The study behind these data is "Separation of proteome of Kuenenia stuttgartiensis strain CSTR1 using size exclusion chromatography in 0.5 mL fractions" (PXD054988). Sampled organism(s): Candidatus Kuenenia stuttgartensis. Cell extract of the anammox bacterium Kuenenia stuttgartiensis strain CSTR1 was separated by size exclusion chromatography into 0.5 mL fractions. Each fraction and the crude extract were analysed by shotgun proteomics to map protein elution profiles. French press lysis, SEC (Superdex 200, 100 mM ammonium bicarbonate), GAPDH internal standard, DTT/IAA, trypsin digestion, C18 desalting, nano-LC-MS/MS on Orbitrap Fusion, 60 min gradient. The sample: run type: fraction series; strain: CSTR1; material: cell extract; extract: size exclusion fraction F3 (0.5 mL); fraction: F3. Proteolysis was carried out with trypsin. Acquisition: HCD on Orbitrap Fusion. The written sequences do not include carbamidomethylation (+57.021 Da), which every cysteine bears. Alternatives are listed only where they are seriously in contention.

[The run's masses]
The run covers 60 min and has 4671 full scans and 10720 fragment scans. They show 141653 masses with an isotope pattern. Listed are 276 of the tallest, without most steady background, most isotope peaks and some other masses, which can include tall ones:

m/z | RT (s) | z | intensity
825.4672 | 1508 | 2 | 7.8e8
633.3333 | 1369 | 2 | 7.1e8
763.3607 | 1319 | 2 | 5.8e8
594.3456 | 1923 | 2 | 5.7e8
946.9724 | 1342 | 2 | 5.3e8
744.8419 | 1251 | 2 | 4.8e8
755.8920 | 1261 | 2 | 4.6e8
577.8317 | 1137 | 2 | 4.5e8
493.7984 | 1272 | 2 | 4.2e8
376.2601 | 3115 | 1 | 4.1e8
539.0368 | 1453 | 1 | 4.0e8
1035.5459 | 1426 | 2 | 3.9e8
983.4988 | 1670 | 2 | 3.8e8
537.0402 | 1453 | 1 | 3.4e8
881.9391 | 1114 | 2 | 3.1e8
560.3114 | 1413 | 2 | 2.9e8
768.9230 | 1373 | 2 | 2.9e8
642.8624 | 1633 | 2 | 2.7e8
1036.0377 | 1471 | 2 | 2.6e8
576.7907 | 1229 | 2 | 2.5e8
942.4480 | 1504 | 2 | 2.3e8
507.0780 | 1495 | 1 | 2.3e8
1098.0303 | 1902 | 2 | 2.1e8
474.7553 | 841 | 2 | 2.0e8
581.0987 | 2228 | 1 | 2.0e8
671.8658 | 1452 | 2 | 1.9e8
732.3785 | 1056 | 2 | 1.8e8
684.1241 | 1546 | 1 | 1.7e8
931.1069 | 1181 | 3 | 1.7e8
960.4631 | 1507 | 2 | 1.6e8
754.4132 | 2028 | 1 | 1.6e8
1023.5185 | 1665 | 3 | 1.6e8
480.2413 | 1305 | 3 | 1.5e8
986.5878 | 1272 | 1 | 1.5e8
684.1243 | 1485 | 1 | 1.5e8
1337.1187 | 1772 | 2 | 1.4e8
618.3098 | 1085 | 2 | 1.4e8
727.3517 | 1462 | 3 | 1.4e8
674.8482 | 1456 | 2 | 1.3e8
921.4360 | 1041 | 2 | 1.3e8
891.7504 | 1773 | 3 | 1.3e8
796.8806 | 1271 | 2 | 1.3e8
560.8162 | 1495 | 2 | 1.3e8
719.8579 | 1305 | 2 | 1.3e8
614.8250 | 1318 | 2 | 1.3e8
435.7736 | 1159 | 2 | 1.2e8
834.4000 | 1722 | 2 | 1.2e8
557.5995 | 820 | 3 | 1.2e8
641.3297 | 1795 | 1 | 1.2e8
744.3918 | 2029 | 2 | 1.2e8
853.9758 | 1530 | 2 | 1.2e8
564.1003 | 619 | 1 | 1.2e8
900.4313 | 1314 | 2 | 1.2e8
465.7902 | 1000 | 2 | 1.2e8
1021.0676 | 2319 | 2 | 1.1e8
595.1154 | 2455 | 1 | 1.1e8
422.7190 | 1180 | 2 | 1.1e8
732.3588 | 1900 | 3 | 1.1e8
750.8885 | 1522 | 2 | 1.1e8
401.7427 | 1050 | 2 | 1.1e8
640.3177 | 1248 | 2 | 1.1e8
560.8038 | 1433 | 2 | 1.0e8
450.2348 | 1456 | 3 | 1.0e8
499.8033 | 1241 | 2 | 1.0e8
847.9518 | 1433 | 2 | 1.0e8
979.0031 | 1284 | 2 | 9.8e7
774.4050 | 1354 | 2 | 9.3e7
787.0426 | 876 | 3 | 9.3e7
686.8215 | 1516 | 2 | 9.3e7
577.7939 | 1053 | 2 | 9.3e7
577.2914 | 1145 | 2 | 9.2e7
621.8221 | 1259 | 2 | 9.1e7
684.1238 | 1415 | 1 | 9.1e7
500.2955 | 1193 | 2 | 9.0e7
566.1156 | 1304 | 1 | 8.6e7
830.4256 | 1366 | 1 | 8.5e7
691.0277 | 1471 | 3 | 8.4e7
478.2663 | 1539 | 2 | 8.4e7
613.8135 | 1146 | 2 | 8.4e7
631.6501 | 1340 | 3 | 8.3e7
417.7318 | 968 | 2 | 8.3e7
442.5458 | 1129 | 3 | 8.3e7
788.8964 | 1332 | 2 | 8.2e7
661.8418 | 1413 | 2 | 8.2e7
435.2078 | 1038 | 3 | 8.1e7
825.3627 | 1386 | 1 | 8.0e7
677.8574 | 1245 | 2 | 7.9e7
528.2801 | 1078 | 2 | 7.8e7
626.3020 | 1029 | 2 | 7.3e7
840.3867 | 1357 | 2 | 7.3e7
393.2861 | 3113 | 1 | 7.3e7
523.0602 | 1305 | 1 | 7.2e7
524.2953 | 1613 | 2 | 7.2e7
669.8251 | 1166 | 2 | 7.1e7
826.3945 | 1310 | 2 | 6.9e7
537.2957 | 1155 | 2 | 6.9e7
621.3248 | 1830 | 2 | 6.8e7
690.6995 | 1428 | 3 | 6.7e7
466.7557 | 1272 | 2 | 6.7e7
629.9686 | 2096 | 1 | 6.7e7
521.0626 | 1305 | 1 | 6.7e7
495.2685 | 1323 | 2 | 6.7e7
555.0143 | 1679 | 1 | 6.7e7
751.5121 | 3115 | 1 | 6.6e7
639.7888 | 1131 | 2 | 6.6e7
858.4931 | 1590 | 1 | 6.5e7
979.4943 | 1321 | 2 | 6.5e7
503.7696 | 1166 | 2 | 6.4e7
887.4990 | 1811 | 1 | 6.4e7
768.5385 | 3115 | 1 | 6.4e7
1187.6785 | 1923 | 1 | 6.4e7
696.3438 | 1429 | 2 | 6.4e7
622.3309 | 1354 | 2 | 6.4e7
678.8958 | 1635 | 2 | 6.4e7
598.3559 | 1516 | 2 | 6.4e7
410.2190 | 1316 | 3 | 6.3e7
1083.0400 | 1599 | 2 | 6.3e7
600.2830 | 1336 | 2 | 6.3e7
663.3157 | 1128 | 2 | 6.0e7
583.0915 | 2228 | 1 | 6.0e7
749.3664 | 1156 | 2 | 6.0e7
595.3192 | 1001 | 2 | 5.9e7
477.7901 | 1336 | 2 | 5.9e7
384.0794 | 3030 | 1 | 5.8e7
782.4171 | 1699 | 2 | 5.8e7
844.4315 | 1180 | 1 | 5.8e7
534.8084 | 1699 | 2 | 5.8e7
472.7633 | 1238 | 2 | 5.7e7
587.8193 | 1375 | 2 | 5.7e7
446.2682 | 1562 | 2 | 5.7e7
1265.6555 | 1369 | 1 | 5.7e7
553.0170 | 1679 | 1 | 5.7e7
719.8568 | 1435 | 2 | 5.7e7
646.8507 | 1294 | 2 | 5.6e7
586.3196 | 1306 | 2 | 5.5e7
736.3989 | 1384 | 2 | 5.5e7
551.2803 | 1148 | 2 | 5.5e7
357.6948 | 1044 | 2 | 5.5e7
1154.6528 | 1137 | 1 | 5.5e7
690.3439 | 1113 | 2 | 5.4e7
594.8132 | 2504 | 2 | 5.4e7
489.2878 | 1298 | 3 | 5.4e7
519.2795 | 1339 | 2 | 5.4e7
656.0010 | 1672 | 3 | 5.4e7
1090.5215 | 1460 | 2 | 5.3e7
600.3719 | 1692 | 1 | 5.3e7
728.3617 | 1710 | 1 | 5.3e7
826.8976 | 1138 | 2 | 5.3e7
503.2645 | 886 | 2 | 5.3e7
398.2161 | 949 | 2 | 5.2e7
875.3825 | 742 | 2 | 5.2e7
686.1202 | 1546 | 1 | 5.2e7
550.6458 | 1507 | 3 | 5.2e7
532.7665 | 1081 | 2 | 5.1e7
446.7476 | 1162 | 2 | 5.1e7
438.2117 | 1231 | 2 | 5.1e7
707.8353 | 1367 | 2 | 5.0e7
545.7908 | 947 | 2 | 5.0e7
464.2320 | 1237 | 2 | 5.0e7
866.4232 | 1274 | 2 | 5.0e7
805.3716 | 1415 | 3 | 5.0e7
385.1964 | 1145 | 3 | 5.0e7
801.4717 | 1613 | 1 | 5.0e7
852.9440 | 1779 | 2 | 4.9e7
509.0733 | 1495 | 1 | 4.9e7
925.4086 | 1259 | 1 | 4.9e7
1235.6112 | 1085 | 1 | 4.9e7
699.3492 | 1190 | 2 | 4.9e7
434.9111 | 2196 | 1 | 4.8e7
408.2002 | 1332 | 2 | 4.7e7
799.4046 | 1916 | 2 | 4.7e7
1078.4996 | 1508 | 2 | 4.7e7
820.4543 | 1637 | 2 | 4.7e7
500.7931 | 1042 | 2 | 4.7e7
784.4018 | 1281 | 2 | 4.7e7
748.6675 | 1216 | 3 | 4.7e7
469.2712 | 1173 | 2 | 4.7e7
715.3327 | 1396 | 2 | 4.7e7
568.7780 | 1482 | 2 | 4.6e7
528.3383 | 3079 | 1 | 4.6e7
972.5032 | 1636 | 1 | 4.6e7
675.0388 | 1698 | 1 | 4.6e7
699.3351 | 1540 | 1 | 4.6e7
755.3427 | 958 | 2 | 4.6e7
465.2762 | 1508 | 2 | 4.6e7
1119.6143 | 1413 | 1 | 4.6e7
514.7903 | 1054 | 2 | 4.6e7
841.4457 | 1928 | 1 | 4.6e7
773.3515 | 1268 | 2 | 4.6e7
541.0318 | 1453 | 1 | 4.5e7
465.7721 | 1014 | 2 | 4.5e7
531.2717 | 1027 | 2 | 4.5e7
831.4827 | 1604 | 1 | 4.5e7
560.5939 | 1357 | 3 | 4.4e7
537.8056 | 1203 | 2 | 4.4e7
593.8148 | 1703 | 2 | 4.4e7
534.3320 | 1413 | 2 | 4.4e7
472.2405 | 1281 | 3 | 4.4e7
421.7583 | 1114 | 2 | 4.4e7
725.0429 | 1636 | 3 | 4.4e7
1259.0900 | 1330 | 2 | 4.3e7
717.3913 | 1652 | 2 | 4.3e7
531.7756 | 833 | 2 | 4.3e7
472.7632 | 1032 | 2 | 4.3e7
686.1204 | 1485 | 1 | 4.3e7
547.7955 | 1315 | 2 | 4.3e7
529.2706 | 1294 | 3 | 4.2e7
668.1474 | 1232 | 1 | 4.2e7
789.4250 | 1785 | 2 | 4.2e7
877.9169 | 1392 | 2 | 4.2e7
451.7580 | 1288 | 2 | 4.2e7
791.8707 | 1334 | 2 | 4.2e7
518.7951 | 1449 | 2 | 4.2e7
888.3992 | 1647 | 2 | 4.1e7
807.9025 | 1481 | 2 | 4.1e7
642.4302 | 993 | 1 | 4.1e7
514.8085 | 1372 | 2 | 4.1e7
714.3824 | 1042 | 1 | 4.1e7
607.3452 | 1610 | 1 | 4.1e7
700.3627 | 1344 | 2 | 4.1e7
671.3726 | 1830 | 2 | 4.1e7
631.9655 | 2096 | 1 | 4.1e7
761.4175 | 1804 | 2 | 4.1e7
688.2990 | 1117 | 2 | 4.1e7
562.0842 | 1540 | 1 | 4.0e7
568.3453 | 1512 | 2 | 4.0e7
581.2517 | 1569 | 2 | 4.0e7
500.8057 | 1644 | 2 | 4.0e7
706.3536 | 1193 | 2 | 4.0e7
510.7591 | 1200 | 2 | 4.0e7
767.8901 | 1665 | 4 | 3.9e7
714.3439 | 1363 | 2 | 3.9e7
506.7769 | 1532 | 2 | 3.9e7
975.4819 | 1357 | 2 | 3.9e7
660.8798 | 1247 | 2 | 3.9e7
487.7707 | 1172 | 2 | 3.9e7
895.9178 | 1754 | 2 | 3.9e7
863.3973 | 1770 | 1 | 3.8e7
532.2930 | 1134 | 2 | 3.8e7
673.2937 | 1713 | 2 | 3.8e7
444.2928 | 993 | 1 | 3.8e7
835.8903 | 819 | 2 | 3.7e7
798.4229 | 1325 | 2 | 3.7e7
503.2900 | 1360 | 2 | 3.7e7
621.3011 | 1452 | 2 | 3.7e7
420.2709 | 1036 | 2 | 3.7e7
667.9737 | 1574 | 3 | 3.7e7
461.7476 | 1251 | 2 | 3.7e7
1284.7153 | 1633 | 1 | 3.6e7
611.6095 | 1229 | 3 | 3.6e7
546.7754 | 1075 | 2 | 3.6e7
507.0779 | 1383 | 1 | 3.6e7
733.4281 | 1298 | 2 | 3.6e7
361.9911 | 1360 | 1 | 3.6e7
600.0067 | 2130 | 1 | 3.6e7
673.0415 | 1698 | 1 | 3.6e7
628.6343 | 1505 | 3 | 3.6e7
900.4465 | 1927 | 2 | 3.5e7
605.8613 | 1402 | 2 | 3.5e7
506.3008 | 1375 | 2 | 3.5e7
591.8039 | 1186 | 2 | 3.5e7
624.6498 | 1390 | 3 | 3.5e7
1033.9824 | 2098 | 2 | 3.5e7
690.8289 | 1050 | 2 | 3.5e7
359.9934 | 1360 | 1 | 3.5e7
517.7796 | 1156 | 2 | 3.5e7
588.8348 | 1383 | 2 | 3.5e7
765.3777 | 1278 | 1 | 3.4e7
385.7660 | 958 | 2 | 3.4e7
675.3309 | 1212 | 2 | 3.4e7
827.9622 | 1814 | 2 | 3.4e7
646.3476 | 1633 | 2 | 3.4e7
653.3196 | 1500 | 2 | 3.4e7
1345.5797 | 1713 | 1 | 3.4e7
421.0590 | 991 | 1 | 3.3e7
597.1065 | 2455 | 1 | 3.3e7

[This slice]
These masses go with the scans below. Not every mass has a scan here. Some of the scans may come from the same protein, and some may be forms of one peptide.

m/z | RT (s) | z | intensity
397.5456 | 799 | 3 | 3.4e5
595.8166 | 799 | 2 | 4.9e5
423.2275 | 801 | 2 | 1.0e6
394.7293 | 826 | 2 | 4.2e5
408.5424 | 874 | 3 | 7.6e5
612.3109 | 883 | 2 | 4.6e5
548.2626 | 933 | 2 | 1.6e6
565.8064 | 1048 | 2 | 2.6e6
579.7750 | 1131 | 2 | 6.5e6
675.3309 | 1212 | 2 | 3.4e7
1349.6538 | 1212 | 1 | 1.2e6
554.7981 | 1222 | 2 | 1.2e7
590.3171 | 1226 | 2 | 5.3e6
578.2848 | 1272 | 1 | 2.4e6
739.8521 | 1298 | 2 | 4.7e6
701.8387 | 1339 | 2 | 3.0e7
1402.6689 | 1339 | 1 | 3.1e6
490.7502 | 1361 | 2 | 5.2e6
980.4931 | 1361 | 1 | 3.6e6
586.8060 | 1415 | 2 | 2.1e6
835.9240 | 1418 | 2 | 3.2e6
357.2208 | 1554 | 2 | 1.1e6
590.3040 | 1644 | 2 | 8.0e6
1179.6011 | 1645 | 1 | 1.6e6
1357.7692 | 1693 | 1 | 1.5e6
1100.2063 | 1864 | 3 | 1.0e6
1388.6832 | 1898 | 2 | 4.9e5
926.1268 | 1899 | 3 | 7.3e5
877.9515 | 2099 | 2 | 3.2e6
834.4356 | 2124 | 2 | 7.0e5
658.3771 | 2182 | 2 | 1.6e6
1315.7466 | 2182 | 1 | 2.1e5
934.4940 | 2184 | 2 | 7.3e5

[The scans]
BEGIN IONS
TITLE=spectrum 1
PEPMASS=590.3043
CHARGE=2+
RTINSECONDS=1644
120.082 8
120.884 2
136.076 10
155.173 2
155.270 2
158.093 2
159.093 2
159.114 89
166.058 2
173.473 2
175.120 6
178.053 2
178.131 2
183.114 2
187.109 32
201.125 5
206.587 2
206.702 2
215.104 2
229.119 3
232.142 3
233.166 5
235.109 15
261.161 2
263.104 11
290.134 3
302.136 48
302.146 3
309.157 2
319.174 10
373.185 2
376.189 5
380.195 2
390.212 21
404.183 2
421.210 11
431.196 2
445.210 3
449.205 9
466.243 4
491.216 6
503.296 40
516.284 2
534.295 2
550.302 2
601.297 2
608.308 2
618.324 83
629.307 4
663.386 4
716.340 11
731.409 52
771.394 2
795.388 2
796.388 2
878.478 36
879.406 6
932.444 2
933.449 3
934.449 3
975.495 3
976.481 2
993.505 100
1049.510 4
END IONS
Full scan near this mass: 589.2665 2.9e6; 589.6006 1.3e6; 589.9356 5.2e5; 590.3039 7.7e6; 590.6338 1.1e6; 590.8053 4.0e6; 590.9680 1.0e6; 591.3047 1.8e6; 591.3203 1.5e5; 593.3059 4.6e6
Candidate sequences:
1. SVDFIDIASGR	0.99
Source protein: Hydrazine synthase subunit beta (kuste2859, Q1Q0T4, Kuenenia stuttgartiensis)
Assignments:
  120.082 immonium F
  158.093 y1-NH3
  159.114 a2
  175.120 y1
  187.109 b2
  215.104 internal VD
  232.142 y2
  233.166 internal FI-CO
  235.109 internal DF-CO
  261.161 internal FI
  263.104 internal DF
  302.136 b3
  302.146 y3-NH3
  319.174 y3
  373.185 y4-NH3
  376.189 internal DFI
  390.212 y4
  421.210 a4
  431.196 b4-H2O
  449.205 b4
  491.216 internal DFID
  503.296 y5
  601.297 y6-NH3
  618.324 y6
  731.409 y7
  878.478 y8
  975.495 y9-H2O
  976.481 y9-NH3
  993.505 y9
Probably co-isolated: EVPPNALGLYSYYQR/3 at m/z 590.63, with b2 229.119, y3 466.243, b6 608.308, y4 629.307, y5 716.340, y6 879.406, y8 1049.510

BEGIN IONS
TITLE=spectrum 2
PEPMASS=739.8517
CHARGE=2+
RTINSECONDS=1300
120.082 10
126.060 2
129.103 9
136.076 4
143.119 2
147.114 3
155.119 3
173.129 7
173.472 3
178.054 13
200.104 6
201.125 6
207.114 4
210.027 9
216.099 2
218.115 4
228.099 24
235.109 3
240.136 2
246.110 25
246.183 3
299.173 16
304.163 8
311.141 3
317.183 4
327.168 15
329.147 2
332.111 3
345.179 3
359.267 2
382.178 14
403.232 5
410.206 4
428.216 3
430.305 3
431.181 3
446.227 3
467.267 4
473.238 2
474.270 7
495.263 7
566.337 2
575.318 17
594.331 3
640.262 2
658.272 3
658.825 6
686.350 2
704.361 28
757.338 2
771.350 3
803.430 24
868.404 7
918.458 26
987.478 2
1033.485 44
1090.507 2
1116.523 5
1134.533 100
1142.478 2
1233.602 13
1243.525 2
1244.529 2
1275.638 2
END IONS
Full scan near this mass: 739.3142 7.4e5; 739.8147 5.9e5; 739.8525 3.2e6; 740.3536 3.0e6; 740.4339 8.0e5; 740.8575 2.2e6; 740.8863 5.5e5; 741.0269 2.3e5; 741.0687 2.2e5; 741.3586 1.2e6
Candidate sequences:
1. SGTVTDDVETAVRE	0.99
Source protein: Large ribosomal subunit protein uL1 (rplA, Q1Q131, Kuenenia stuttgartiensis)
Assignments:
  173.129 internal TV-CO
  201.125 internal TV
  218.115 a3
  228.099 b3-H2O
  246.110 b3
  304.163 y2
  317.183 a4
  327.168 b4-H2O
  332.111 internal TDD
  345.179 b4
  403.232 y3
  428.216 b5-H2O
  431.181 internal VTDD
  446.227 b5
  474.270 y4
  575.318 y5
  658.272 b7-H2O
  658.825 y12-H2O^2+
  686.350 y6-H2O
  704.361 y6
  757.338 b8-H2O
  803.430 y7
  918.458 y8
  1033.485 y9
  1116.523 y10-H2O
  1134.533 y10
  1233.602 y11

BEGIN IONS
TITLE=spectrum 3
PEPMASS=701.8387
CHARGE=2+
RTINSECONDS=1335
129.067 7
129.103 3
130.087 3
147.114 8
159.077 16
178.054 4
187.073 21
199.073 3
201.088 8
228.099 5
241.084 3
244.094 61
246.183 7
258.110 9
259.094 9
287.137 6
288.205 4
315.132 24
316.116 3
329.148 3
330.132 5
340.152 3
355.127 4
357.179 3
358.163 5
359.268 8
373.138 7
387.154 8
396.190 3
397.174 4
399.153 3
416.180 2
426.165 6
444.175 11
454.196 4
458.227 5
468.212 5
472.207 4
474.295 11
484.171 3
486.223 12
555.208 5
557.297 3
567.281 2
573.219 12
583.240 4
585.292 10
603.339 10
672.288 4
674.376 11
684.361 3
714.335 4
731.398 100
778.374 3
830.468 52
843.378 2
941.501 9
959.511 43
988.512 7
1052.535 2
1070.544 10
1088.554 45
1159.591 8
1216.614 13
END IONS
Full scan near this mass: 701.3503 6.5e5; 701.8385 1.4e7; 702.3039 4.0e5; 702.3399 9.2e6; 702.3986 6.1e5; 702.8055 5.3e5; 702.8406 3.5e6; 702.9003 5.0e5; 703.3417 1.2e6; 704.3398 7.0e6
Candidate sequences:
1. DAGAEEVGAEDLVK	0.99
Source protein: Large ribosomal subunit protein uL1 (rplA, Q1Q131, Kuenenia stuttgartiensis)
Assignments:
  129.067 internal AG
  129.103 y1-H2O
  130.087 y1-NH3
  147.114 y1
  159.077 a2
  187.073 b2
  201.088 internal AE
  241.084 internal EE-H2O
  244.094 b3
  246.183 y2
  258.110 internal GAE
  259.094 internal EE
  287.137 a4
  315.132 b4
  316.116 internal AED
  329.148 internal AGAE
  330.132 internal AEE
  340.152 internal EEV-H2O
  357.179 internal EVGA
  358.163 internal EEV
  359.268 y3
  373.138 internal GAED
  387.154 internal GAEE
  416.180 a5
  426.165 b5-H2O
  444.175 b5
  474.295 y4
  555.208 b6-H2O
  573.219 b6
  603.339 y5
  672.288 b7
  674.376 y6
  731.398 y7
  830.468 y8
  941.501 y9-H2O
  959.511 y9
  1070.544 y10-H2O
  1088.554 y10
  1159.591 y11
  1216.614 y12

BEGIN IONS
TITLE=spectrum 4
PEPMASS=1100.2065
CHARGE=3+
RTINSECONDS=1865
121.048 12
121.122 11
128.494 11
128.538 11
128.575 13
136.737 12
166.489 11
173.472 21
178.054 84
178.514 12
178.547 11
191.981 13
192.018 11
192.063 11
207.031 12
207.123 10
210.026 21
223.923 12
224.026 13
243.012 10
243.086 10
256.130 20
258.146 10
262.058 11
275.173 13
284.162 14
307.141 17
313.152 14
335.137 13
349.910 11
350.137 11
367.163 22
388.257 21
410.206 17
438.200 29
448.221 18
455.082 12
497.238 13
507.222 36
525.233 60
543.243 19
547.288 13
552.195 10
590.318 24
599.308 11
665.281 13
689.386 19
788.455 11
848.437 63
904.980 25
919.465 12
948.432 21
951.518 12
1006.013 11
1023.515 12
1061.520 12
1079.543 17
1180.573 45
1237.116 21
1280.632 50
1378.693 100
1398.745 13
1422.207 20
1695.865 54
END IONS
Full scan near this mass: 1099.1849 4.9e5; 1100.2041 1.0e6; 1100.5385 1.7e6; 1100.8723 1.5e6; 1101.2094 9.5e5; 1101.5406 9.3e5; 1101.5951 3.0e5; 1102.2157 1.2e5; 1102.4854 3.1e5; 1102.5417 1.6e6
Candidate sequences:
1. ETGPASPVSISDFSDIPEAGDKFYVVSDIQK	0.99
Source protein: Translation initiation factor IF-2 (infB, Q1Q1G5, Kuenenia stuttgartiensis)
Assignments:
  256.130 internal TGP
  258.146 y2-NH3
  275.173 y2
  284.162 internal SPV
  313.152 internal GPAS
  350.137 internal SDF
  367.163 b4-H2O
  388.257 y3
  438.200 b5-H2O
  448.221 internal GDKF
  525.233 b6-H2O
  543.243 b6
  590.318 y5
  599.308 internal PVSISD
  689.386 y6
  788.455 y7
  848.437 y15^2+
  904.980 y16^2+
  951.518 y8
  1006.013 y18^2+
  1023.515 y29^3+
  1079.543 y19^2+
  1180.573 y21^2+
  1237.116 y22^2+
  1280.632 y23^2+
  1378.693 y25^2+
  1398.745 y12
  1422.207 y26^2+
  1695.865 y15

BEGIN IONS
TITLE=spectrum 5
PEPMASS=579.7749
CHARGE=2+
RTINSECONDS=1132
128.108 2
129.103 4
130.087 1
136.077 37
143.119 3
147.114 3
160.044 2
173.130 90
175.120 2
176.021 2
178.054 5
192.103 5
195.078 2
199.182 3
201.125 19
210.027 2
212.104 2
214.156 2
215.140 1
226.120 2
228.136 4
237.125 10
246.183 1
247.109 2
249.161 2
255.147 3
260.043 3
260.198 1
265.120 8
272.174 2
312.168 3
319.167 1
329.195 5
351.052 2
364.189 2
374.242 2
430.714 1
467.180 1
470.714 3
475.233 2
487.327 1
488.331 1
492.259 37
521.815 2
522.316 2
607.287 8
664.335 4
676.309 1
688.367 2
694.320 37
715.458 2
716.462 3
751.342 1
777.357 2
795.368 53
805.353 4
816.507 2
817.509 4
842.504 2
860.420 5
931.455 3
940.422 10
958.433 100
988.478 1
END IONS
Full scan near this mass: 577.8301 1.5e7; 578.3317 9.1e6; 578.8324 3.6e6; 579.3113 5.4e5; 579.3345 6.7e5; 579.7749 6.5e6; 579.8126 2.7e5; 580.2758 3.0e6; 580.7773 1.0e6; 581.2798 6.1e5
Candidate sequences:
1. SIYTSDYGPR	0.99
Source protein: Hydrazine synthase subunit beta (kuste2859, Q1Q0T4, Kuenenia stuttgartiensis)
Assignments:
  136.077 immonium Y
  173.130 a2
  175.120 y1
  201.125 b2
  237.125 internal YT-CO
  247.109 internal YT-H2O
  255.147 y2-NH3
  265.120 internal YT
  272.174 y2
  312.168 y3-NH3
  329.195 y3
  364.189 b3
  467.180 internal YTSD
  470.714 y8-H2O^2+
  475.233 y4-NH3
  492.259 y4
  607.287 y5
  676.309 y6-H2O
  694.320 y6
  777.357 y7-H2O
  795.368 y7
  940.422 y8-H2O
  958.433 y8

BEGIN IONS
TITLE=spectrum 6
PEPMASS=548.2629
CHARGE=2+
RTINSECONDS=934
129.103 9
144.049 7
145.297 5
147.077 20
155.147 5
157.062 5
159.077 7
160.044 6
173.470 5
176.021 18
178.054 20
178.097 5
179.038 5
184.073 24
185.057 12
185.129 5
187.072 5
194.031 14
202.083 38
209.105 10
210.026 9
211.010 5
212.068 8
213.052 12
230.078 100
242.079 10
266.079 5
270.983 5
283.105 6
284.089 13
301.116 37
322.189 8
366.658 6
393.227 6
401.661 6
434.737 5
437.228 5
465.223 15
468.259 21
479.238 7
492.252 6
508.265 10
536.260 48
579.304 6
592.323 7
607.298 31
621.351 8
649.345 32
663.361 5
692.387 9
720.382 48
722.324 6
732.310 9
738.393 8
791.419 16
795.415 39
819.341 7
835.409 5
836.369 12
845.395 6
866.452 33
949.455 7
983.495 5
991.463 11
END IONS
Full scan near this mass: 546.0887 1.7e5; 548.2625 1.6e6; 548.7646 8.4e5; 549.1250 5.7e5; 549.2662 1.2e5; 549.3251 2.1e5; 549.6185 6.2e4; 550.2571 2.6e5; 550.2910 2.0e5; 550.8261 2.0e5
Candidate sequences:
1. NDAGGNVHAIAG	0.99
Source protein: Large ribosomal subunit protein uL1 (rplA, Q1Q131, Kuenenia stuttgartiensis)
Assignments:
  147.077 y2
  159.077 internal DA-CO
  185.129 internal AI
  187.072 internal DA
  202.083 a2
  209.105 internal HA
  212.068 b2-H2O
  213.052 b2-NH3
  230.078 b2
  283.105 b3-H2O
  284.089 b3-NH3
  301.116 b3
  322.189 internal HAI
  393.227 internal HAIA
  468.259 y5
  738.393 y8
  795.415 y9
  819.341 b9-NH3
  836.369 b9
  866.452 y10
  949.455 b10

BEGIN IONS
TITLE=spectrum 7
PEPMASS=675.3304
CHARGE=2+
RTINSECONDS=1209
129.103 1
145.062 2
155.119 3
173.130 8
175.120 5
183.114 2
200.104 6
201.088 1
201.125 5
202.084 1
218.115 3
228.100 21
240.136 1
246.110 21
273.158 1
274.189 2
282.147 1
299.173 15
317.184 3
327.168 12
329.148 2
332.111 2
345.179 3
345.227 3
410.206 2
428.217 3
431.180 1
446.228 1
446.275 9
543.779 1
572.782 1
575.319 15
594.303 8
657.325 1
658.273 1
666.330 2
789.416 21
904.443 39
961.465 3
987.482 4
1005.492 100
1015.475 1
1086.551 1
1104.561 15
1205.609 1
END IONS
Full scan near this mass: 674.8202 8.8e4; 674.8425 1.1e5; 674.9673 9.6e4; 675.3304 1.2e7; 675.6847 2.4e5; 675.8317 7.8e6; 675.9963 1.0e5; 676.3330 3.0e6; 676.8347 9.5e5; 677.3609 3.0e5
Relative to scan 2, the neutral mass is about 129.04 Da lighter. Recurring here: that scan's b3, b4 and b5. Moved by the same mass: scan 2's y2 to 175.120 (y1 here), y3 to 274.189 (y2 here), y4 to 345.227 (y3 here), y5 to 446.275 (y4 here), y6 to 575.319 (y5 here).
Candidate sequences:
1. SGTVTDDVETAVR	0.99
Source protein: Large ribosomal subunit protein uL1 (rplA, Q1Q131, Kuenenia stuttgartiensis)
Assignments:
  145.062 b2
  173.130 internal TV-CO
  175.120 y1
  183.114 internal TV-H2O
  201.125 internal TV
  218.115 a3
  228.100 b3-H2O
  246.110 b3
  274.189 y2
  317.184 a4
  327.168 b4-H2O
  332.111 internal TDD
  345.179 b4
  345.227 y3
  428.217 b5-H2O
  431.180 internal VTDD
  446.228 b5
  446.275 y4
  543.779 y10-H2O^2+
  575.319 y5
  594.303 y11-H2O^2+
  658.273 b7-H2O
  666.330 precursor-H2O^2+
  789.416 y7
  904.443 y8
  987.482 y9-H2O
  1005.492 y9
  1086.551 y10-H2O
  1104.561 y10
  1205.609 y11

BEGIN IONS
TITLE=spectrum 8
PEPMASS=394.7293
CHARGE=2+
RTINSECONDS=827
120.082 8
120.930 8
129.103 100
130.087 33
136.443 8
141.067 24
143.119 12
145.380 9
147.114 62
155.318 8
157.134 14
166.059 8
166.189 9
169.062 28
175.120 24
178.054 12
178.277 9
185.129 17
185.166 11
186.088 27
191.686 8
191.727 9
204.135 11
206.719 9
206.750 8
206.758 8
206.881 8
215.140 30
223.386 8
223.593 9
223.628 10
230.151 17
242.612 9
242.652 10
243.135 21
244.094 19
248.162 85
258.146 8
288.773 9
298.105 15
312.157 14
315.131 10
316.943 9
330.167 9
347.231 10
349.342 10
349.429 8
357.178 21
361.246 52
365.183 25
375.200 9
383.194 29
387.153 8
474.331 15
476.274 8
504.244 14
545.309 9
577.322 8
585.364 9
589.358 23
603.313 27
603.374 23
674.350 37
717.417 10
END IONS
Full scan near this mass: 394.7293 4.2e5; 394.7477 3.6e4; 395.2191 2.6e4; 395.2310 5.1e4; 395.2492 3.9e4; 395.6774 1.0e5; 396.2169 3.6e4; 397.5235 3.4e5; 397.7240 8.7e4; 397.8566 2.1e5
Candidate sequences:
1. ANEIITK	0.99
Source protein: Translation initiation factor IF-2 (infB, Q1Q1G5, Kuenenia stuttgartiensis)
Assignments:
  129.103 y1-H2O
  130.087 y1-NH3
  147.114 y1
  169.062 b2-NH3
  186.088 b2
  230.151 y2-H2O
  248.162 y2
  298.105 b3-NH3
  315.131 b3
  357.178 internal NEI
  361.246 y3
  474.331 y4
  585.364 y5-H2O
  603.374 y5
  717.417 y6

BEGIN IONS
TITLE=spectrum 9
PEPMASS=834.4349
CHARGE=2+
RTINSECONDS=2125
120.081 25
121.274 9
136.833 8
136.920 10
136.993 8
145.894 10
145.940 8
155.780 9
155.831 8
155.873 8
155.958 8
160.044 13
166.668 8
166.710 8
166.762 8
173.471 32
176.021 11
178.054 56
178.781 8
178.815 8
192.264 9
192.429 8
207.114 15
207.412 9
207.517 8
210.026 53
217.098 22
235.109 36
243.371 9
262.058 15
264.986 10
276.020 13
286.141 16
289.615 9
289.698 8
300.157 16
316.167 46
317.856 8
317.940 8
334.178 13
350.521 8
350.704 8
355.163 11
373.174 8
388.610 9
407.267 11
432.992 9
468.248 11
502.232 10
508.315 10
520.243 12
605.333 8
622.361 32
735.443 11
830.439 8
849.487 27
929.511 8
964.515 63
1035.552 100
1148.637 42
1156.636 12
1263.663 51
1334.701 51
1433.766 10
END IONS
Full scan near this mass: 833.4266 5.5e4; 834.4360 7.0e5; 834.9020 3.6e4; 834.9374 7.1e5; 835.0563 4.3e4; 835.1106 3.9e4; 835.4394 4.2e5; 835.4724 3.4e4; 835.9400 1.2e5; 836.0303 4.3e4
Candidate sequences:
1. FSVADLADNINTFIK	0.99
Source protein: Large ribosomal subunit protein uL1 (rplA, Q1Q131, Kuenenia stuttgartiensis)
Assignments:
  120.081 immonium F
  207.114 a2
  217.098 b2-H2O
  235.109 b2
  286.141 internal VAD
  300.157 internal ADL
  316.167 b3-H2O
  334.178 b3
  373.174 internal SVAD
  407.267 y3
  502.232 b5-H2O
  508.315 y4
  520.243 b5
  605.333 y5-NH3
  622.361 y5
  735.443 y6
  849.487 y7
  964.515 y8
  1035.552 y9
  1148.637 y10
  1263.663 y11
  1334.701 y12
  1433.766 y13

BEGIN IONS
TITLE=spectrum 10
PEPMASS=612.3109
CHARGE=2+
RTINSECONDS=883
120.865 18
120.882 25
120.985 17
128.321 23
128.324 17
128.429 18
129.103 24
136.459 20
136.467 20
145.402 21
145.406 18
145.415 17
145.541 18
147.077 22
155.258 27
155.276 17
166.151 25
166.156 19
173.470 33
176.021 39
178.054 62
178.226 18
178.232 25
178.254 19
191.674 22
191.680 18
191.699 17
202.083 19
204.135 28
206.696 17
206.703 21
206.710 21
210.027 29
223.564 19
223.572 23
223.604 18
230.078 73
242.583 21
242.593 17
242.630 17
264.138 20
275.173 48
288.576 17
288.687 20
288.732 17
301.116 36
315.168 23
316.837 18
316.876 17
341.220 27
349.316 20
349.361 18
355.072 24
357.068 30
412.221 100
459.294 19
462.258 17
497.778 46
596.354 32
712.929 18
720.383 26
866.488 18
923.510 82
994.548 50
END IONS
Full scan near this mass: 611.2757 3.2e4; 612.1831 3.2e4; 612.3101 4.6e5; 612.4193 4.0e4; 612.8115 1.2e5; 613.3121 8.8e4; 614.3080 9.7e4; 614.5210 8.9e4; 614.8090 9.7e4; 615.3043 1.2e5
Compared with scan 6, the neutral mass is about 128.10 Da heavier. Recurring here: scan 6's b2 and b3. Shifted by that mass: scan 6's y2 to 275.173 (y3 here), y5 to 596.354 (y6 here), y8 to 866.488 (y9 here), y9 to 923.510 (y10 here), y10 to 994.548 (y11 here).
Candidate sequences:
1. NDAGGNVHAIAGK	0.99
Source protein: Large ribosomal subunit protein uL1 (rplA, Q1Q131, Kuenenia stuttgartiensis)
Assignments:
  129.103 y1-H2O
  202.083 a2
  204.135 y2
  230.078 b2
  275.173 y3
  301.116 b3
  459.294 y5
  462.258 y10^2+
  497.778 y11^2+
  596.354 y6
  866.488 y9
  923.510 y10
  994.548 y11

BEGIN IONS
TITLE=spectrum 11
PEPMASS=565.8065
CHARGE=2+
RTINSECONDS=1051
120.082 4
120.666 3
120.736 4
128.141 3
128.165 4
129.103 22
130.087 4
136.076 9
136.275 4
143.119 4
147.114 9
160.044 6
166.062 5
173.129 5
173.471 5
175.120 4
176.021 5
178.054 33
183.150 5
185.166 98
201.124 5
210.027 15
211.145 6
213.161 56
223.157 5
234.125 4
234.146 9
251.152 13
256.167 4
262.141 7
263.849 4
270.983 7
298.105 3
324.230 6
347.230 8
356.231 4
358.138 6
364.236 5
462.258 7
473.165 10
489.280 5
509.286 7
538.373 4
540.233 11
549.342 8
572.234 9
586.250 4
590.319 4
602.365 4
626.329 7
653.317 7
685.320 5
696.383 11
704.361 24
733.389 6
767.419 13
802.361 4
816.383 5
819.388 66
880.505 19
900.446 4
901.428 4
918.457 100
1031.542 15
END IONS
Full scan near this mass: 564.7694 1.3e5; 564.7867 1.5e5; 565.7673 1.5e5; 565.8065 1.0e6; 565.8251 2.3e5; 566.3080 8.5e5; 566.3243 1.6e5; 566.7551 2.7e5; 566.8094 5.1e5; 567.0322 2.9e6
Candidate sequences:
1. VLVDNQDISK	0.99
Source protein: ABC transporter ATP-binding protein-like protein (KsCSTR_17890, A0A2C9CC31, Kuenenia stuttgartiensis)
Assignments:
  129.103 y1-H2O
  130.087 y1-NH3
  147.114 y1
  173.129 internal IS-CO
  185.166 a2
  201.124 internal IS
  213.161 b2
  234.146 y2
  347.230 y3
  358.138 internal DNQ
  462.258 y4
  473.165 internal DNQD
  590.319 y5
  704.361 y6
  802.361 y7-NH3
  819.388 y7
  900.446 y8-H2O
  901.428 y8-NH3
  918.457 y8
  1031.542 y9

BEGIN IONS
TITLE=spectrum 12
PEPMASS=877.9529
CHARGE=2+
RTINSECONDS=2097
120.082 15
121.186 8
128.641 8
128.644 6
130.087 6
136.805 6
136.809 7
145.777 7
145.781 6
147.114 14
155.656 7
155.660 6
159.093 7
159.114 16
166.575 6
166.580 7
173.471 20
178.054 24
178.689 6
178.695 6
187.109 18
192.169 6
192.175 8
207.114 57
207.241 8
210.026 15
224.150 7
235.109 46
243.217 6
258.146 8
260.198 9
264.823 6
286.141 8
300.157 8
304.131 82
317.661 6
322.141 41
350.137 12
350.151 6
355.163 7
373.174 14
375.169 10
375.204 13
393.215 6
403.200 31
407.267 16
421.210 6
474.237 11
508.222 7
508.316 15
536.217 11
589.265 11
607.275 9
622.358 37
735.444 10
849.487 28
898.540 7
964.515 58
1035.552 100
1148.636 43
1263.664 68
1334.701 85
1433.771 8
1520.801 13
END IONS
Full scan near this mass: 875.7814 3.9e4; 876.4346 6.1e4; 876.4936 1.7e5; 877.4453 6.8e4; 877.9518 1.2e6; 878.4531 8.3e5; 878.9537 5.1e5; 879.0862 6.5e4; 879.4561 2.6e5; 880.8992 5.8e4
Relative to scan 9, the neutral mass is about 87.04 Da heavier. The peaks in common include scan 9's y6, y7, y8, y9, y10, y11, y12 and y13. Shifted by that mass: scan 9's b2 to 322.141 (b3 here), b3 to 421.210 (b4 here), b5 to 607.275 (b6 here).
Candidate sequences:
1. SFSVADLADNINTFIK	0.99
Source protein: Large ribosomal subunit protein uL1 (rplA, Q1Q131, Kuenenia stuttgartiensis)
Assignments:
  120.082 immonium F
  130.087 y1-NH3
  147.114 y1
  159.114 internal SV-CO
  187.109 internal SV
  207.114 a2
  235.109 b2
  258.146 internal SVA
  260.198 y2
  286.141 internal VAD
  300.157 internal ADL
  304.131 b3-H2O
  322.141 b3
  373.174 internal SVAD
  393.215 a4
  403.200 b4-H2O
  407.267 y3
  421.210 b4
  474.237 b5-H2O
  508.316 y4
  589.265 b6-H2O
  607.275 b6
  622.358 y5
  735.444 y6
  849.487 y7
  964.515 y8
  1035.552 y9
  1148.636 y10
  1263.664 y11
  1334.701 y12
  1433.771 y13
  1520.801 y14

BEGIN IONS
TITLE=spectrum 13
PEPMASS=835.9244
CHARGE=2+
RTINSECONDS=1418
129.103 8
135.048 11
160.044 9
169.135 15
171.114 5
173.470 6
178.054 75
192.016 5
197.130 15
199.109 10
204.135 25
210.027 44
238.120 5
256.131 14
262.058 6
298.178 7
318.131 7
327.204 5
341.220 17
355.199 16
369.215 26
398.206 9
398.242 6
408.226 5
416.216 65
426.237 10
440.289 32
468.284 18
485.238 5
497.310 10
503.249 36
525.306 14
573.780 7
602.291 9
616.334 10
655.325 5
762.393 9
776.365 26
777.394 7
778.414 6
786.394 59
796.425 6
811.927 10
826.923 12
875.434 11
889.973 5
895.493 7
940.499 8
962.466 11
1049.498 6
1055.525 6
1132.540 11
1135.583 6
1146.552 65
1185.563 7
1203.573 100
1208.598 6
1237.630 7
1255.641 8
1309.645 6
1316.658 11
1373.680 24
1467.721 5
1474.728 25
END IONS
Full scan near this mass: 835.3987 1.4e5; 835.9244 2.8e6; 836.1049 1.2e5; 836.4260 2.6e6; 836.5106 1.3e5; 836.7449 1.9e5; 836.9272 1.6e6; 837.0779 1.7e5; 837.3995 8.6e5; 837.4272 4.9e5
Candidate sequences:
1. VPTGLGPSSVCLSPDGK	0.99
Source protein: Hydrazine synthase subunit beta (kuste2859, Q1Q0T4, Kuenenia stuttgartiensis)
Assignments:
  129.103 y1-H2O
  169.135 a2
  171.114 internal GL
  197.130 b2
  199.109 internal PT
  204.135 y2
  238.120 internal PTG-H2O
  256.131 internal PTG
  298.178 b3
  327.204 a4
  355.199 b4
  369.215 internal PTGL
  398.206 y4-H2O
  416.216 y4
  426.237 internal PTGLG
  440.289 a5
  468.284 b5
  485.238 y5-H2O
  497.310 a6
  503.249 y5
  525.306 b6
  573.780 y11^2+
  602.291 y12^2+
  616.334 y6
  776.365 y7
  777.394 y16-H2O^2+
  778.414 b9-H2O
  786.394 y16^2+
  796.425 b9
  826.923 precursor-H2O^2+
  875.434 y8
  895.493 b10
  962.466 y9
  1049.498 y10
  1055.525 b11
  1146.552 y11
  1185.563 y12-H2O
  1203.573 y12
  1237.630 b13-H2O
  1255.641 b13
  1316.658 y13
  1373.680 y14
  1467.721 b15
  1474.728 y15

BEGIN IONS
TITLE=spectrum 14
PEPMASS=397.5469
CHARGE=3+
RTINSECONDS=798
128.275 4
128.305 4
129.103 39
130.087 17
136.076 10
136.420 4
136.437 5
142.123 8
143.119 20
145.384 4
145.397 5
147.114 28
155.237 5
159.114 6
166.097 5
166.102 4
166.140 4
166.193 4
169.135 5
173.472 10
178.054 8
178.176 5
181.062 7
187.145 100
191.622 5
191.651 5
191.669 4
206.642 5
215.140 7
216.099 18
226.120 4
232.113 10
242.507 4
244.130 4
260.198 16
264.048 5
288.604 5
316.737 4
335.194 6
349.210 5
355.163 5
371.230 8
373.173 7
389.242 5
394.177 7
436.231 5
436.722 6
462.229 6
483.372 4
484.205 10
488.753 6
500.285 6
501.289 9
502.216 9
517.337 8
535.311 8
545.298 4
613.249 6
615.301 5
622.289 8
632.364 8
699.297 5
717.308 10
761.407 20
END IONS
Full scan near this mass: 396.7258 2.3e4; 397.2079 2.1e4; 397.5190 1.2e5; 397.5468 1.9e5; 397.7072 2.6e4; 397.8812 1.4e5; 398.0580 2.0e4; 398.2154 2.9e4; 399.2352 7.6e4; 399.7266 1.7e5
Candidate sequences:
1. TISQEDKEIK	0.99
Source protein: Translation initiation factor IF-2 (infB, Q1Q1G5, Kuenenia stuttgartiensis)
Assignments:
  129.103 y1-H2O
  130.087 y1-NH3
  147.114 y1
  187.145 a2
  215.140 b2
  260.198 y2
  355.163 internal EDK-H2O
  371.230 y3-H2O
  373.173 internal EDK
  389.242 y3
  436.231 y7-H2O^2+
  436.722 y7-NH3^2+
  488.753 y8^2+
  502.216 internal EDKE
  517.337 y4
  545.298 y9^2+
  632.364 y5
  761.407 y6

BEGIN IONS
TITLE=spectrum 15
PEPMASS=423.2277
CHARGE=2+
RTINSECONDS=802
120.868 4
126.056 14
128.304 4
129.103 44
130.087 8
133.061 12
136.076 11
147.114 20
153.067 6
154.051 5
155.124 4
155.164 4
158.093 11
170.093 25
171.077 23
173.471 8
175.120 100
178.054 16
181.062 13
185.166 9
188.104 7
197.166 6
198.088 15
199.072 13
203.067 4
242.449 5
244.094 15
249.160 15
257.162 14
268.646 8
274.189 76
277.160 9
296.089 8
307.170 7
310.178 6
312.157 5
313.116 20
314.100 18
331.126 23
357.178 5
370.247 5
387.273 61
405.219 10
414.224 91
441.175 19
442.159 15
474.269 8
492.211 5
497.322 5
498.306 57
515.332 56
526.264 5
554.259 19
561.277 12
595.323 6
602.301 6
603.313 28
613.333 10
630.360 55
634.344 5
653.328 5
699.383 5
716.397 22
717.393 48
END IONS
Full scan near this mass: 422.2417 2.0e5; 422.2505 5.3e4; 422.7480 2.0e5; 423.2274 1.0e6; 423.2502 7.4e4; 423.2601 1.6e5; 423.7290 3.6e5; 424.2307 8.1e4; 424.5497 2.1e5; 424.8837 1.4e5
Candidate sequences:
1. QSDQLVR	0.99
Source protein: Large ribosomal subunit protein uL1 (rplA, Q1Q131, Kuenenia stuttgartiensis)
Assignments:
  158.093 y1-NH3
  175.120 y1
  188.104 a2
  198.088 b2-H2O
  199.072 b2-NH3
  203.067 internal SD
  244.094 internal DQ
  257.162 y2-NH3
  274.189 y2
  307.170 y5-NH3^2+
  313.116 b3-H2O
  314.100 b3-NH3
  331.126 b3
  357.178 internal DQL
  370.247 y3-NH3
  387.273 y3
  414.224 precursor-H2O^2+
  441.175 b4-H2O
  442.159 b4-NH3
  497.322 y4-H2O
  498.306 y4-NH3
  515.332 y4
  554.259 b5-H2O
  613.333 y5-NH3
  630.360 y5
  653.328 b6-H2O
  699.383 y6-H2O
  717.393 y6

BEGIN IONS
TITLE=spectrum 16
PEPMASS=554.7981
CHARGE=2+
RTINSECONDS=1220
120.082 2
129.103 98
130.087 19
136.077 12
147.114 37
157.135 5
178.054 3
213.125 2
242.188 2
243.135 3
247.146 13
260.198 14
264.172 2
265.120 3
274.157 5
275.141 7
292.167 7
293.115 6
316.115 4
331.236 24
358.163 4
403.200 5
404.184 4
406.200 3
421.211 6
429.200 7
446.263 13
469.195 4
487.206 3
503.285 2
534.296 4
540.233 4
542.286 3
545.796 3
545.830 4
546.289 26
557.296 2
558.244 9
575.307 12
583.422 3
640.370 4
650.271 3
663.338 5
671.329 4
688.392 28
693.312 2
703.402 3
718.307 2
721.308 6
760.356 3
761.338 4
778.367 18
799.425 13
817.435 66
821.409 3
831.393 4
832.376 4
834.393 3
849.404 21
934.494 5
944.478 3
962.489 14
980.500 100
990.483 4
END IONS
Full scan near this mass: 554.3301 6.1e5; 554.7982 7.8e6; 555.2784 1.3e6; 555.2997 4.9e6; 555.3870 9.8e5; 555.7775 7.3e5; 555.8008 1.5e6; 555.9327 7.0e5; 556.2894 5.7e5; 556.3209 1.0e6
Candidate sequences:
1. KYELEDALK	0.99
Source protein: Large ribosomal subunit protein uL1 (rplA, Q1Q131, Kuenenia stuttgartiensis)
Assignments:
  129.103 y1-H2O
  130.087 y1-NH3
  136.077 immonium Y
  147.114 y1
  242.188 y2-H2O
  243.135 internal EL
  260.198 y2
  264.172 a2
  265.120 internal YE-CO
  274.157 b2-H2O
  275.141 b2-NH3
  292.167 b2
  293.115 internal YE
  316.115 internal EDA
  331.236 y3
  358.163 internal LED
  403.200 b3-H2O
  404.184 b3-NH3
  406.200 internal YEL
  421.211 b3
  429.200 internal LEDA
  446.263 y4
  487.206 internal ELED
  534.296 b4
  545.796 precursor-H2O^2+
  546.289 precursor-NH3^2+
  557.296 y5-H2O
  575.307 y5
  663.338 b5
  688.392 y6
  760.356 b6-H2O
  761.338 b6-NH3
  778.367 b6
  799.425 y7-H2O
  817.435 y7
  821.409 a7
  831.393 b7-H2O
  832.376 b7-NH3
  849.404 b7
  934.494 a8
  944.478 b8-H2O
  962.489 b8
  980.500 y8

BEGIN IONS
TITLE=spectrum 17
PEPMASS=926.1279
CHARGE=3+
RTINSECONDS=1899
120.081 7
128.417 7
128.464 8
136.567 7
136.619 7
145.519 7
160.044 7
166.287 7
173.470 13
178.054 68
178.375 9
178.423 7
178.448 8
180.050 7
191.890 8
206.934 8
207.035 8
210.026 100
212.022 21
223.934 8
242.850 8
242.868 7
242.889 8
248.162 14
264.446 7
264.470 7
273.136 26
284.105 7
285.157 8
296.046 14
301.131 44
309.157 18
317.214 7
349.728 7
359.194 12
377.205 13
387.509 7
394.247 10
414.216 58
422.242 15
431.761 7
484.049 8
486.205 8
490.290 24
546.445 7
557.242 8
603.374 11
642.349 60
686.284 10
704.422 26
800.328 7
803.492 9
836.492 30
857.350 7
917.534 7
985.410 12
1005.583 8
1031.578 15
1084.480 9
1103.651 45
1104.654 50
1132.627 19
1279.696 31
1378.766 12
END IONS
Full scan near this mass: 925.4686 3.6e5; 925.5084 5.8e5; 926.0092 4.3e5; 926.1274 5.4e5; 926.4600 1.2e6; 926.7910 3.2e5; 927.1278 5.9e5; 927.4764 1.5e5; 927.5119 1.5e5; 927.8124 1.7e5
Candidate sequences:
1. NWLPVCEAENGQVFTNNVTIIETK	0.99
Source protein: Hydrazine synthase subunit beta (kuste2859, Q1Q0T4, Kuenenia stuttgartiensis)
Assignments:
  120.081 immonium F
  248.162 y2
  273.136 a2
  284.105 b2-NH3
  285.157 internal GQV
  301.131 b2
  359.194 y3-H2O
  377.205 y3
  414.216 b3
  486.205 internal PVCE
  490.290 y4
  557.242 internal PVCEA
  603.374 y5
  686.284 internal PVCEAE
  704.422 y6
  803.492 y7
  917.534 y8
  1031.578 y9
  1132.627 y10
  1279.696 y11
  1378.766 y12

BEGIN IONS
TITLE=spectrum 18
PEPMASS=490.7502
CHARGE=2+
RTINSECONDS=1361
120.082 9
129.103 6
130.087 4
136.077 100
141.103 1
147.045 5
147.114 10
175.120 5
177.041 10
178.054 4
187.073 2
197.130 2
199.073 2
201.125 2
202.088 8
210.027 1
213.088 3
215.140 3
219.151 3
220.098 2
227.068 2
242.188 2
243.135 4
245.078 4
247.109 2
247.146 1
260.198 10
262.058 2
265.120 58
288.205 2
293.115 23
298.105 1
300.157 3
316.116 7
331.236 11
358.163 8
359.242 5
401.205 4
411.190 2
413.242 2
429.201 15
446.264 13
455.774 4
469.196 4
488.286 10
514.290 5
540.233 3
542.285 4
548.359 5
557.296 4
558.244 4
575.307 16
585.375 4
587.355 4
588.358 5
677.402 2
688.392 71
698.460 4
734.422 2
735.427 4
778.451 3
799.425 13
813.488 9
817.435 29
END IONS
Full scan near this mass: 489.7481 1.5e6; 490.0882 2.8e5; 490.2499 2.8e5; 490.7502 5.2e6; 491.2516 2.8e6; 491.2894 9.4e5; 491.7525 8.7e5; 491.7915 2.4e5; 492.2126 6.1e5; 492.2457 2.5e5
Against scan 16, this peptide measures about 128.10 Da lighter. Recurring here: that scan's y1, y2, y3, y4, y5, y6 and y7. Shifted by that mass: that scan's b3 to 293.115 (b2 here).
Candidate sequences:
1. YELEDALK	0.99
Source protein: Large ribosomal subunit protein uL1 (rplA, Q1Q131, Kuenenia stuttgartiensis)
Assignments:
  129.103 y1-H2O
  130.087 y1-NH3
  136.077 immonium Y
  147.114 y1
  187.073 internal DA
  215.140 internal EL-CO
  227.068 internal ED-H2O
  242.188 y2-H2O
  243.135 internal EL
  245.078 internal ED
  260.198 y2
  265.120 a2
  293.115 b2
  298.105 internal EDA-H2O
  300.157 internal DAL
  316.116 internal EDA
  331.236 y3
  358.163 internal LED
  429.201 internal LEDA
  446.264 y4
  557.296 y5-H2O
  575.307 y5
  688.392 y6
  799.425 y7-H2O
  817.435 y7

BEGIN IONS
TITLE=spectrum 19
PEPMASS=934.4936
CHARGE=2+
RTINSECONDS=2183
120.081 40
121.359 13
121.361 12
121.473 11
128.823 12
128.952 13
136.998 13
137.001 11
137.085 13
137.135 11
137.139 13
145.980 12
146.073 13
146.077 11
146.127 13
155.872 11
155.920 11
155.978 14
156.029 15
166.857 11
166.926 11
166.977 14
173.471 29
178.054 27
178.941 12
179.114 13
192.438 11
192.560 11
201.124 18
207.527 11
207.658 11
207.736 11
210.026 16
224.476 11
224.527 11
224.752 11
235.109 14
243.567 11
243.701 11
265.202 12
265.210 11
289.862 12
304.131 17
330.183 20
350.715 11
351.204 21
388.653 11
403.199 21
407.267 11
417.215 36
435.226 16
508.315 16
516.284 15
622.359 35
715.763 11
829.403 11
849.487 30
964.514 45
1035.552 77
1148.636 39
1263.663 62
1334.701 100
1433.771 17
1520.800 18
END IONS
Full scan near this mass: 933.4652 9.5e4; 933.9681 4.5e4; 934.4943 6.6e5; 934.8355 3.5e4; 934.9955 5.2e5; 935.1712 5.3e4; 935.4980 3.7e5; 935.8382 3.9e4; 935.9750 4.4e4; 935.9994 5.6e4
Relative to scan 12, the neutral mass is about 113.08 Da heavier. Shared peaks include scan 12's y7, y8, y9, y10, y11, y12, y13 and y14. Shifted by that mass: that scan's b3 to 435.226 (b4 here).
Candidate sequences:
1. LSFSVADLADNINTFIK	0.99
Source protein: Large ribosomal subunit protein uL1 (rplA, Q1Q131, Kuenenia stuttgartiensis)
Assignments:
  120.081 immonium F
  201.124 b2
  235.109 internal SF
  330.183 b3-H2O
  407.267 y3
  417.215 b4-H2O
  435.226 b4
  508.315 y4
  516.284 b5-H2O
  622.359 y5
  849.487 y7
  964.514 y8
  1035.552 y9
  1148.636 y10
  1263.663 y11
  1334.701 y12
  1433.771 y13
  1520.800 y14

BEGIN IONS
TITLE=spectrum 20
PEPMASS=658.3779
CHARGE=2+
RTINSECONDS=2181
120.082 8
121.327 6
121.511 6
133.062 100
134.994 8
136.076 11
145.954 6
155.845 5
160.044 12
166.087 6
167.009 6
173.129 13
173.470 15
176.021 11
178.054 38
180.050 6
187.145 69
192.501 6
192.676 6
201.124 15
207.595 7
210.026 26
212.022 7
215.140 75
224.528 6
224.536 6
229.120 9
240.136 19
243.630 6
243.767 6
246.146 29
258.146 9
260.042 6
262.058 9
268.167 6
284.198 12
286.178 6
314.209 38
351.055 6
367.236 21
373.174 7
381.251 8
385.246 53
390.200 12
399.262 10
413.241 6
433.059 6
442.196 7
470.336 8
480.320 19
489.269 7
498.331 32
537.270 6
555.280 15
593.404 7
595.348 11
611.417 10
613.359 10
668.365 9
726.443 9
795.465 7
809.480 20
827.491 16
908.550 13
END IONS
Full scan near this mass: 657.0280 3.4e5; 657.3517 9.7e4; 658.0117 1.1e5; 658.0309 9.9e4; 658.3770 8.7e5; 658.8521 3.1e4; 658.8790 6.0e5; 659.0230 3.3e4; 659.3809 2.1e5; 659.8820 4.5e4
Candidate sequences:
1. TLVAILDTVGSIN	0.99
Source protein: Hydrazine synthase subunit beta (kuste2859, Q1Q0T4, Kuenenia stuttgartiensis)
Assignments:
  133.062 y1
  173.129 internal TV-CO
  187.145 a2
  201.124 internal TV
  215.140 b2
  229.120 y2-NH3
  240.136 internal TVG-H2O
  246.146 y2
  258.146 internal TVG
  284.198 internal LVA
  314.209 b3
  367.236 b4-H2O
  373.174 y4-NH3
  385.246 b4
  390.200 y4
  413.241 internal AILD
  470.336 a5
  480.320 b5-H2O
  489.269 y5
  498.331 b5
  593.404 b6-H2O
  611.417 b6
  726.443 b7
  809.480 b8-H2O
  827.491 b8
  908.550 b9-H2O

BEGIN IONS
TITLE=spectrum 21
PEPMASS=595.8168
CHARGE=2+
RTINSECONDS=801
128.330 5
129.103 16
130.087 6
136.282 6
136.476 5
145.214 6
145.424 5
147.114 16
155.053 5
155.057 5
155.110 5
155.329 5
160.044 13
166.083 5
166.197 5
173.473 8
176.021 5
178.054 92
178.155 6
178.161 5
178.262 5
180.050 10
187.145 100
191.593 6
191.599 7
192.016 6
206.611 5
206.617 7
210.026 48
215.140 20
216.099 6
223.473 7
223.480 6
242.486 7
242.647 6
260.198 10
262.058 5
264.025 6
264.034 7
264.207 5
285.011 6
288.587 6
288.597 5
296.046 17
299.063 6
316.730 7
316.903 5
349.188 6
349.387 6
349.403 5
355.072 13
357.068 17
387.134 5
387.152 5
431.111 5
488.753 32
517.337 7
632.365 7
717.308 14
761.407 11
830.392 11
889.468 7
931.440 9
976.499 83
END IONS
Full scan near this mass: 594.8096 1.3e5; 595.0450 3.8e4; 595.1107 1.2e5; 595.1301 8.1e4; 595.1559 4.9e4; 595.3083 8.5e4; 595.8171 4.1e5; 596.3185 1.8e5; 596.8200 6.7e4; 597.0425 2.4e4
Same neutral mass as scan 14, in a different charge state and at about the same time. Shared peaks include that scan's b2, y1, y2, y4, y5, y6 and y8^2+.
Candidate sequences:
1. TISQEDKEIK	0.99
Source protein: Translation initiation factor IF-2 (infB, Q1Q1G5, Kuenenia stuttgartiensis)
Assignments:
  129.103 y1-H2O
  130.087 y1-NH3
  147.114 y1
  187.145 a2
  215.140 b2
  260.198 y2
  488.753 y8^2+
  517.337 y4
  632.365 y5
  761.407 y6
  889.468 y7
  931.440 b8
  976.499 y8

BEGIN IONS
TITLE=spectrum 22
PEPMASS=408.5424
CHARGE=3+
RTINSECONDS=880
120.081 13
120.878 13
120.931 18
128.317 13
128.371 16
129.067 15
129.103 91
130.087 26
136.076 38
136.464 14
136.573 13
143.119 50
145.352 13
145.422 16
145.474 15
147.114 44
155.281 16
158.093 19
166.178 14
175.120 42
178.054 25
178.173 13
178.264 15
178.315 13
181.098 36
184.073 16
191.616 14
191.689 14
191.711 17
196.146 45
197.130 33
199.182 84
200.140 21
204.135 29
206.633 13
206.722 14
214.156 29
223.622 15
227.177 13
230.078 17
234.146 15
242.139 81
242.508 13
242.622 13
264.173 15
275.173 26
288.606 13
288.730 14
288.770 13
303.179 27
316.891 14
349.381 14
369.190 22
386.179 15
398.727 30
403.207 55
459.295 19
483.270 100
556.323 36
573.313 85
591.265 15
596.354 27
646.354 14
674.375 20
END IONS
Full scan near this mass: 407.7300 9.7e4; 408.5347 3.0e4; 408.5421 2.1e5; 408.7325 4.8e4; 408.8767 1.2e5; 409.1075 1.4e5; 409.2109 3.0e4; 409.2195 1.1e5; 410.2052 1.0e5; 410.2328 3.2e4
Same neutral mass as scan 10, in a different charge state and at about the same time. Recurring here: that scan's b2, y2, y3, y5 and y6.
Candidate sequences:
1. NDAGGNVHAIAGK	0.90
Source protein: Large ribosomal subunit protein uL1 (rplA, Q1Q131, Kuenenia stuttgartiensis)
Assignments:
  129.103 y1-H2O
  130.087 y1-NH3
  147.114 y1
  204.135 y2
  230.078 b2
  275.173 y3
  459.295 y5
  596.354 y6

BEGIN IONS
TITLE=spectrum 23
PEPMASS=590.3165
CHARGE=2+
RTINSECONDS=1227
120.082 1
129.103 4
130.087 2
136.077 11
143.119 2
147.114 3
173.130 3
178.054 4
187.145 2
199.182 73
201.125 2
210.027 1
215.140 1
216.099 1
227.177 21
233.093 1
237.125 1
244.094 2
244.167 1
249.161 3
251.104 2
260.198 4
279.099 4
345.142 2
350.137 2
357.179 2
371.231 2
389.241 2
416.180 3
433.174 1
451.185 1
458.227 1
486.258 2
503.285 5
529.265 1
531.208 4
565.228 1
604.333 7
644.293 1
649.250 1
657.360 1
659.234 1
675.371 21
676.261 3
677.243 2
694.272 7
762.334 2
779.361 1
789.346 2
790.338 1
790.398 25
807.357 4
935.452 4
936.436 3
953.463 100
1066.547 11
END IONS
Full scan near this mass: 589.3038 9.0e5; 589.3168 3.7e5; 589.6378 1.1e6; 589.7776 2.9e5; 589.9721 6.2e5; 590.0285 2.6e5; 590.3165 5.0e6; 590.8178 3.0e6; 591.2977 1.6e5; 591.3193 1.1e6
Candidate sequences:
1. IIYDATNEIK	0.99
Source protein: Translation initiation factor IF-2 (infB, Q1Q1G5, Kuenenia stuttgartiensis)
Assignments:
  129.103 y1-H2O
  130.087 y1-NH3
  136.077 immonium Y
  147.114 y1
  199.182 a2
  216.099 internal TN
  227.177 b2
  244.094 internal NE
  251.104 internal YD-CO
  260.198 y2
  279.099 internal YD
  345.142 internal TNE
  350.137 internal YDA
  357.179 internal NEI
  371.231 y3-H2O
  389.241 y3
  416.180 internal ATNE
  451.185 internal YDAT
  458.227 internal TNEI
  486.258 y4-NH3
  503.285 y4
  604.333 y5
  657.360 y6-H2O
  675.371 y6
  790.398 y7
  935.452 y8-H2O
  936.436 y8-NH3
  953.463 y8
  1066.547 y9

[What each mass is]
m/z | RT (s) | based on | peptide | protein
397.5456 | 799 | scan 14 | TISQEDKEIK | infB
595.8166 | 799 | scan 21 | TISQEDKEIK | infB
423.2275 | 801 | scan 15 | QSDQLVR | rplA
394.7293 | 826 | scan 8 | ANEIITK | infB
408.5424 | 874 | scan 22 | NDAGGNVHAIAGK | rplA
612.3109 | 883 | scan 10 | NDAGGNVHAIAGK | rplA
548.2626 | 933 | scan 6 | NDAGGNVHAIAG | rplA
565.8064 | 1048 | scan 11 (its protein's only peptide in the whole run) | VLVDNQDISK | ABC transporter ATP-binding protein-like protein (A0A2C9CC31) (rests on one peptide)
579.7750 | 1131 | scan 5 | SIYTSDYGPR | kuste2859
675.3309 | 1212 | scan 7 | SGTVTDDVETAVR | rplA
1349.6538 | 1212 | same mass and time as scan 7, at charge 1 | SGTVTDDVETAVR | rplA
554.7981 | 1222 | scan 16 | KYELEDALK | rplA
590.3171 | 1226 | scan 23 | IIYDATNEIK | infB
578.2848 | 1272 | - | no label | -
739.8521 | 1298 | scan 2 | SGTVTDDVETAVRE | rplA
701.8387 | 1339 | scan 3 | DAGAEEVGAEDLVK | rplA
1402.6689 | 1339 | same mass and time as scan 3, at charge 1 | DAGAEEVGAEDLVK | rplA
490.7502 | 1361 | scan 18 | YELEDALK | rplA
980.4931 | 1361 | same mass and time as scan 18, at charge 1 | YELEDALK | rplA
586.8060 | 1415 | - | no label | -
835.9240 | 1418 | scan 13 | VPTGLGPSSVCLSPDGK | kuste2859
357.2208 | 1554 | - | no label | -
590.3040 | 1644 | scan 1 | SVDFIDIASGR | kuste2859
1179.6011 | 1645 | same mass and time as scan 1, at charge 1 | SVDFIDIASGR | kuste2859
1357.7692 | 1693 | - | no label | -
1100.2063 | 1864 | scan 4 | ETGPASPVSISDFSDIPEAGDKFYVVSDIQK | infB
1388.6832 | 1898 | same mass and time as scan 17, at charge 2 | NWLPVCEAENGQVFTNNVTIIETK | kuste2859
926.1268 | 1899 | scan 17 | NWLPVCEAENGQVFTNNVTIIETK | kuste2859
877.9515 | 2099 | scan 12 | SFSVADLADNINTFIK | rplA
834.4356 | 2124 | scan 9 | FSVADLADNINTFIK | rplA
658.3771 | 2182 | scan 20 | TLVAILDTVGSIN | kuste2859
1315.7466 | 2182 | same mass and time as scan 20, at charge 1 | TLVAILDTVGSIN | kuste2859
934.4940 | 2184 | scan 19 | LSFSVADLADNINTFIK | rplA

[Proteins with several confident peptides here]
- Scans 1, 5, 13, 17 and 20: 5 peptides of Hydrazine synthase subunit beta (kuste2859, Q1Q0T4, Kuenenia stuttgartiensis). These scans cover residues 170-179, 189-201, 203-213, 247-270 and 350-366 of its 386 residues.
- Scans 2, 3, 6, 7, 9, 10, 12, 15, 16, 18, 19 and 22: 11 peptides of Large ribosomal subunit protein uL1 (rplA, Q1Q131, Kuenenia stuttgartiensis). These scans cover residues 20-28, 54-60, 89-102, 142-155 and 165-194 of its 226 residues.
- Scans 4, 8, 14, 21 and 23: 4 peptides of Translation initiation factor IF-2 (infB, Q1Q1G5, Kuenenia stuttgartiensis). These scans cover residues 83-92, 176-182, 470-500 and 621-630 of its 742 residues.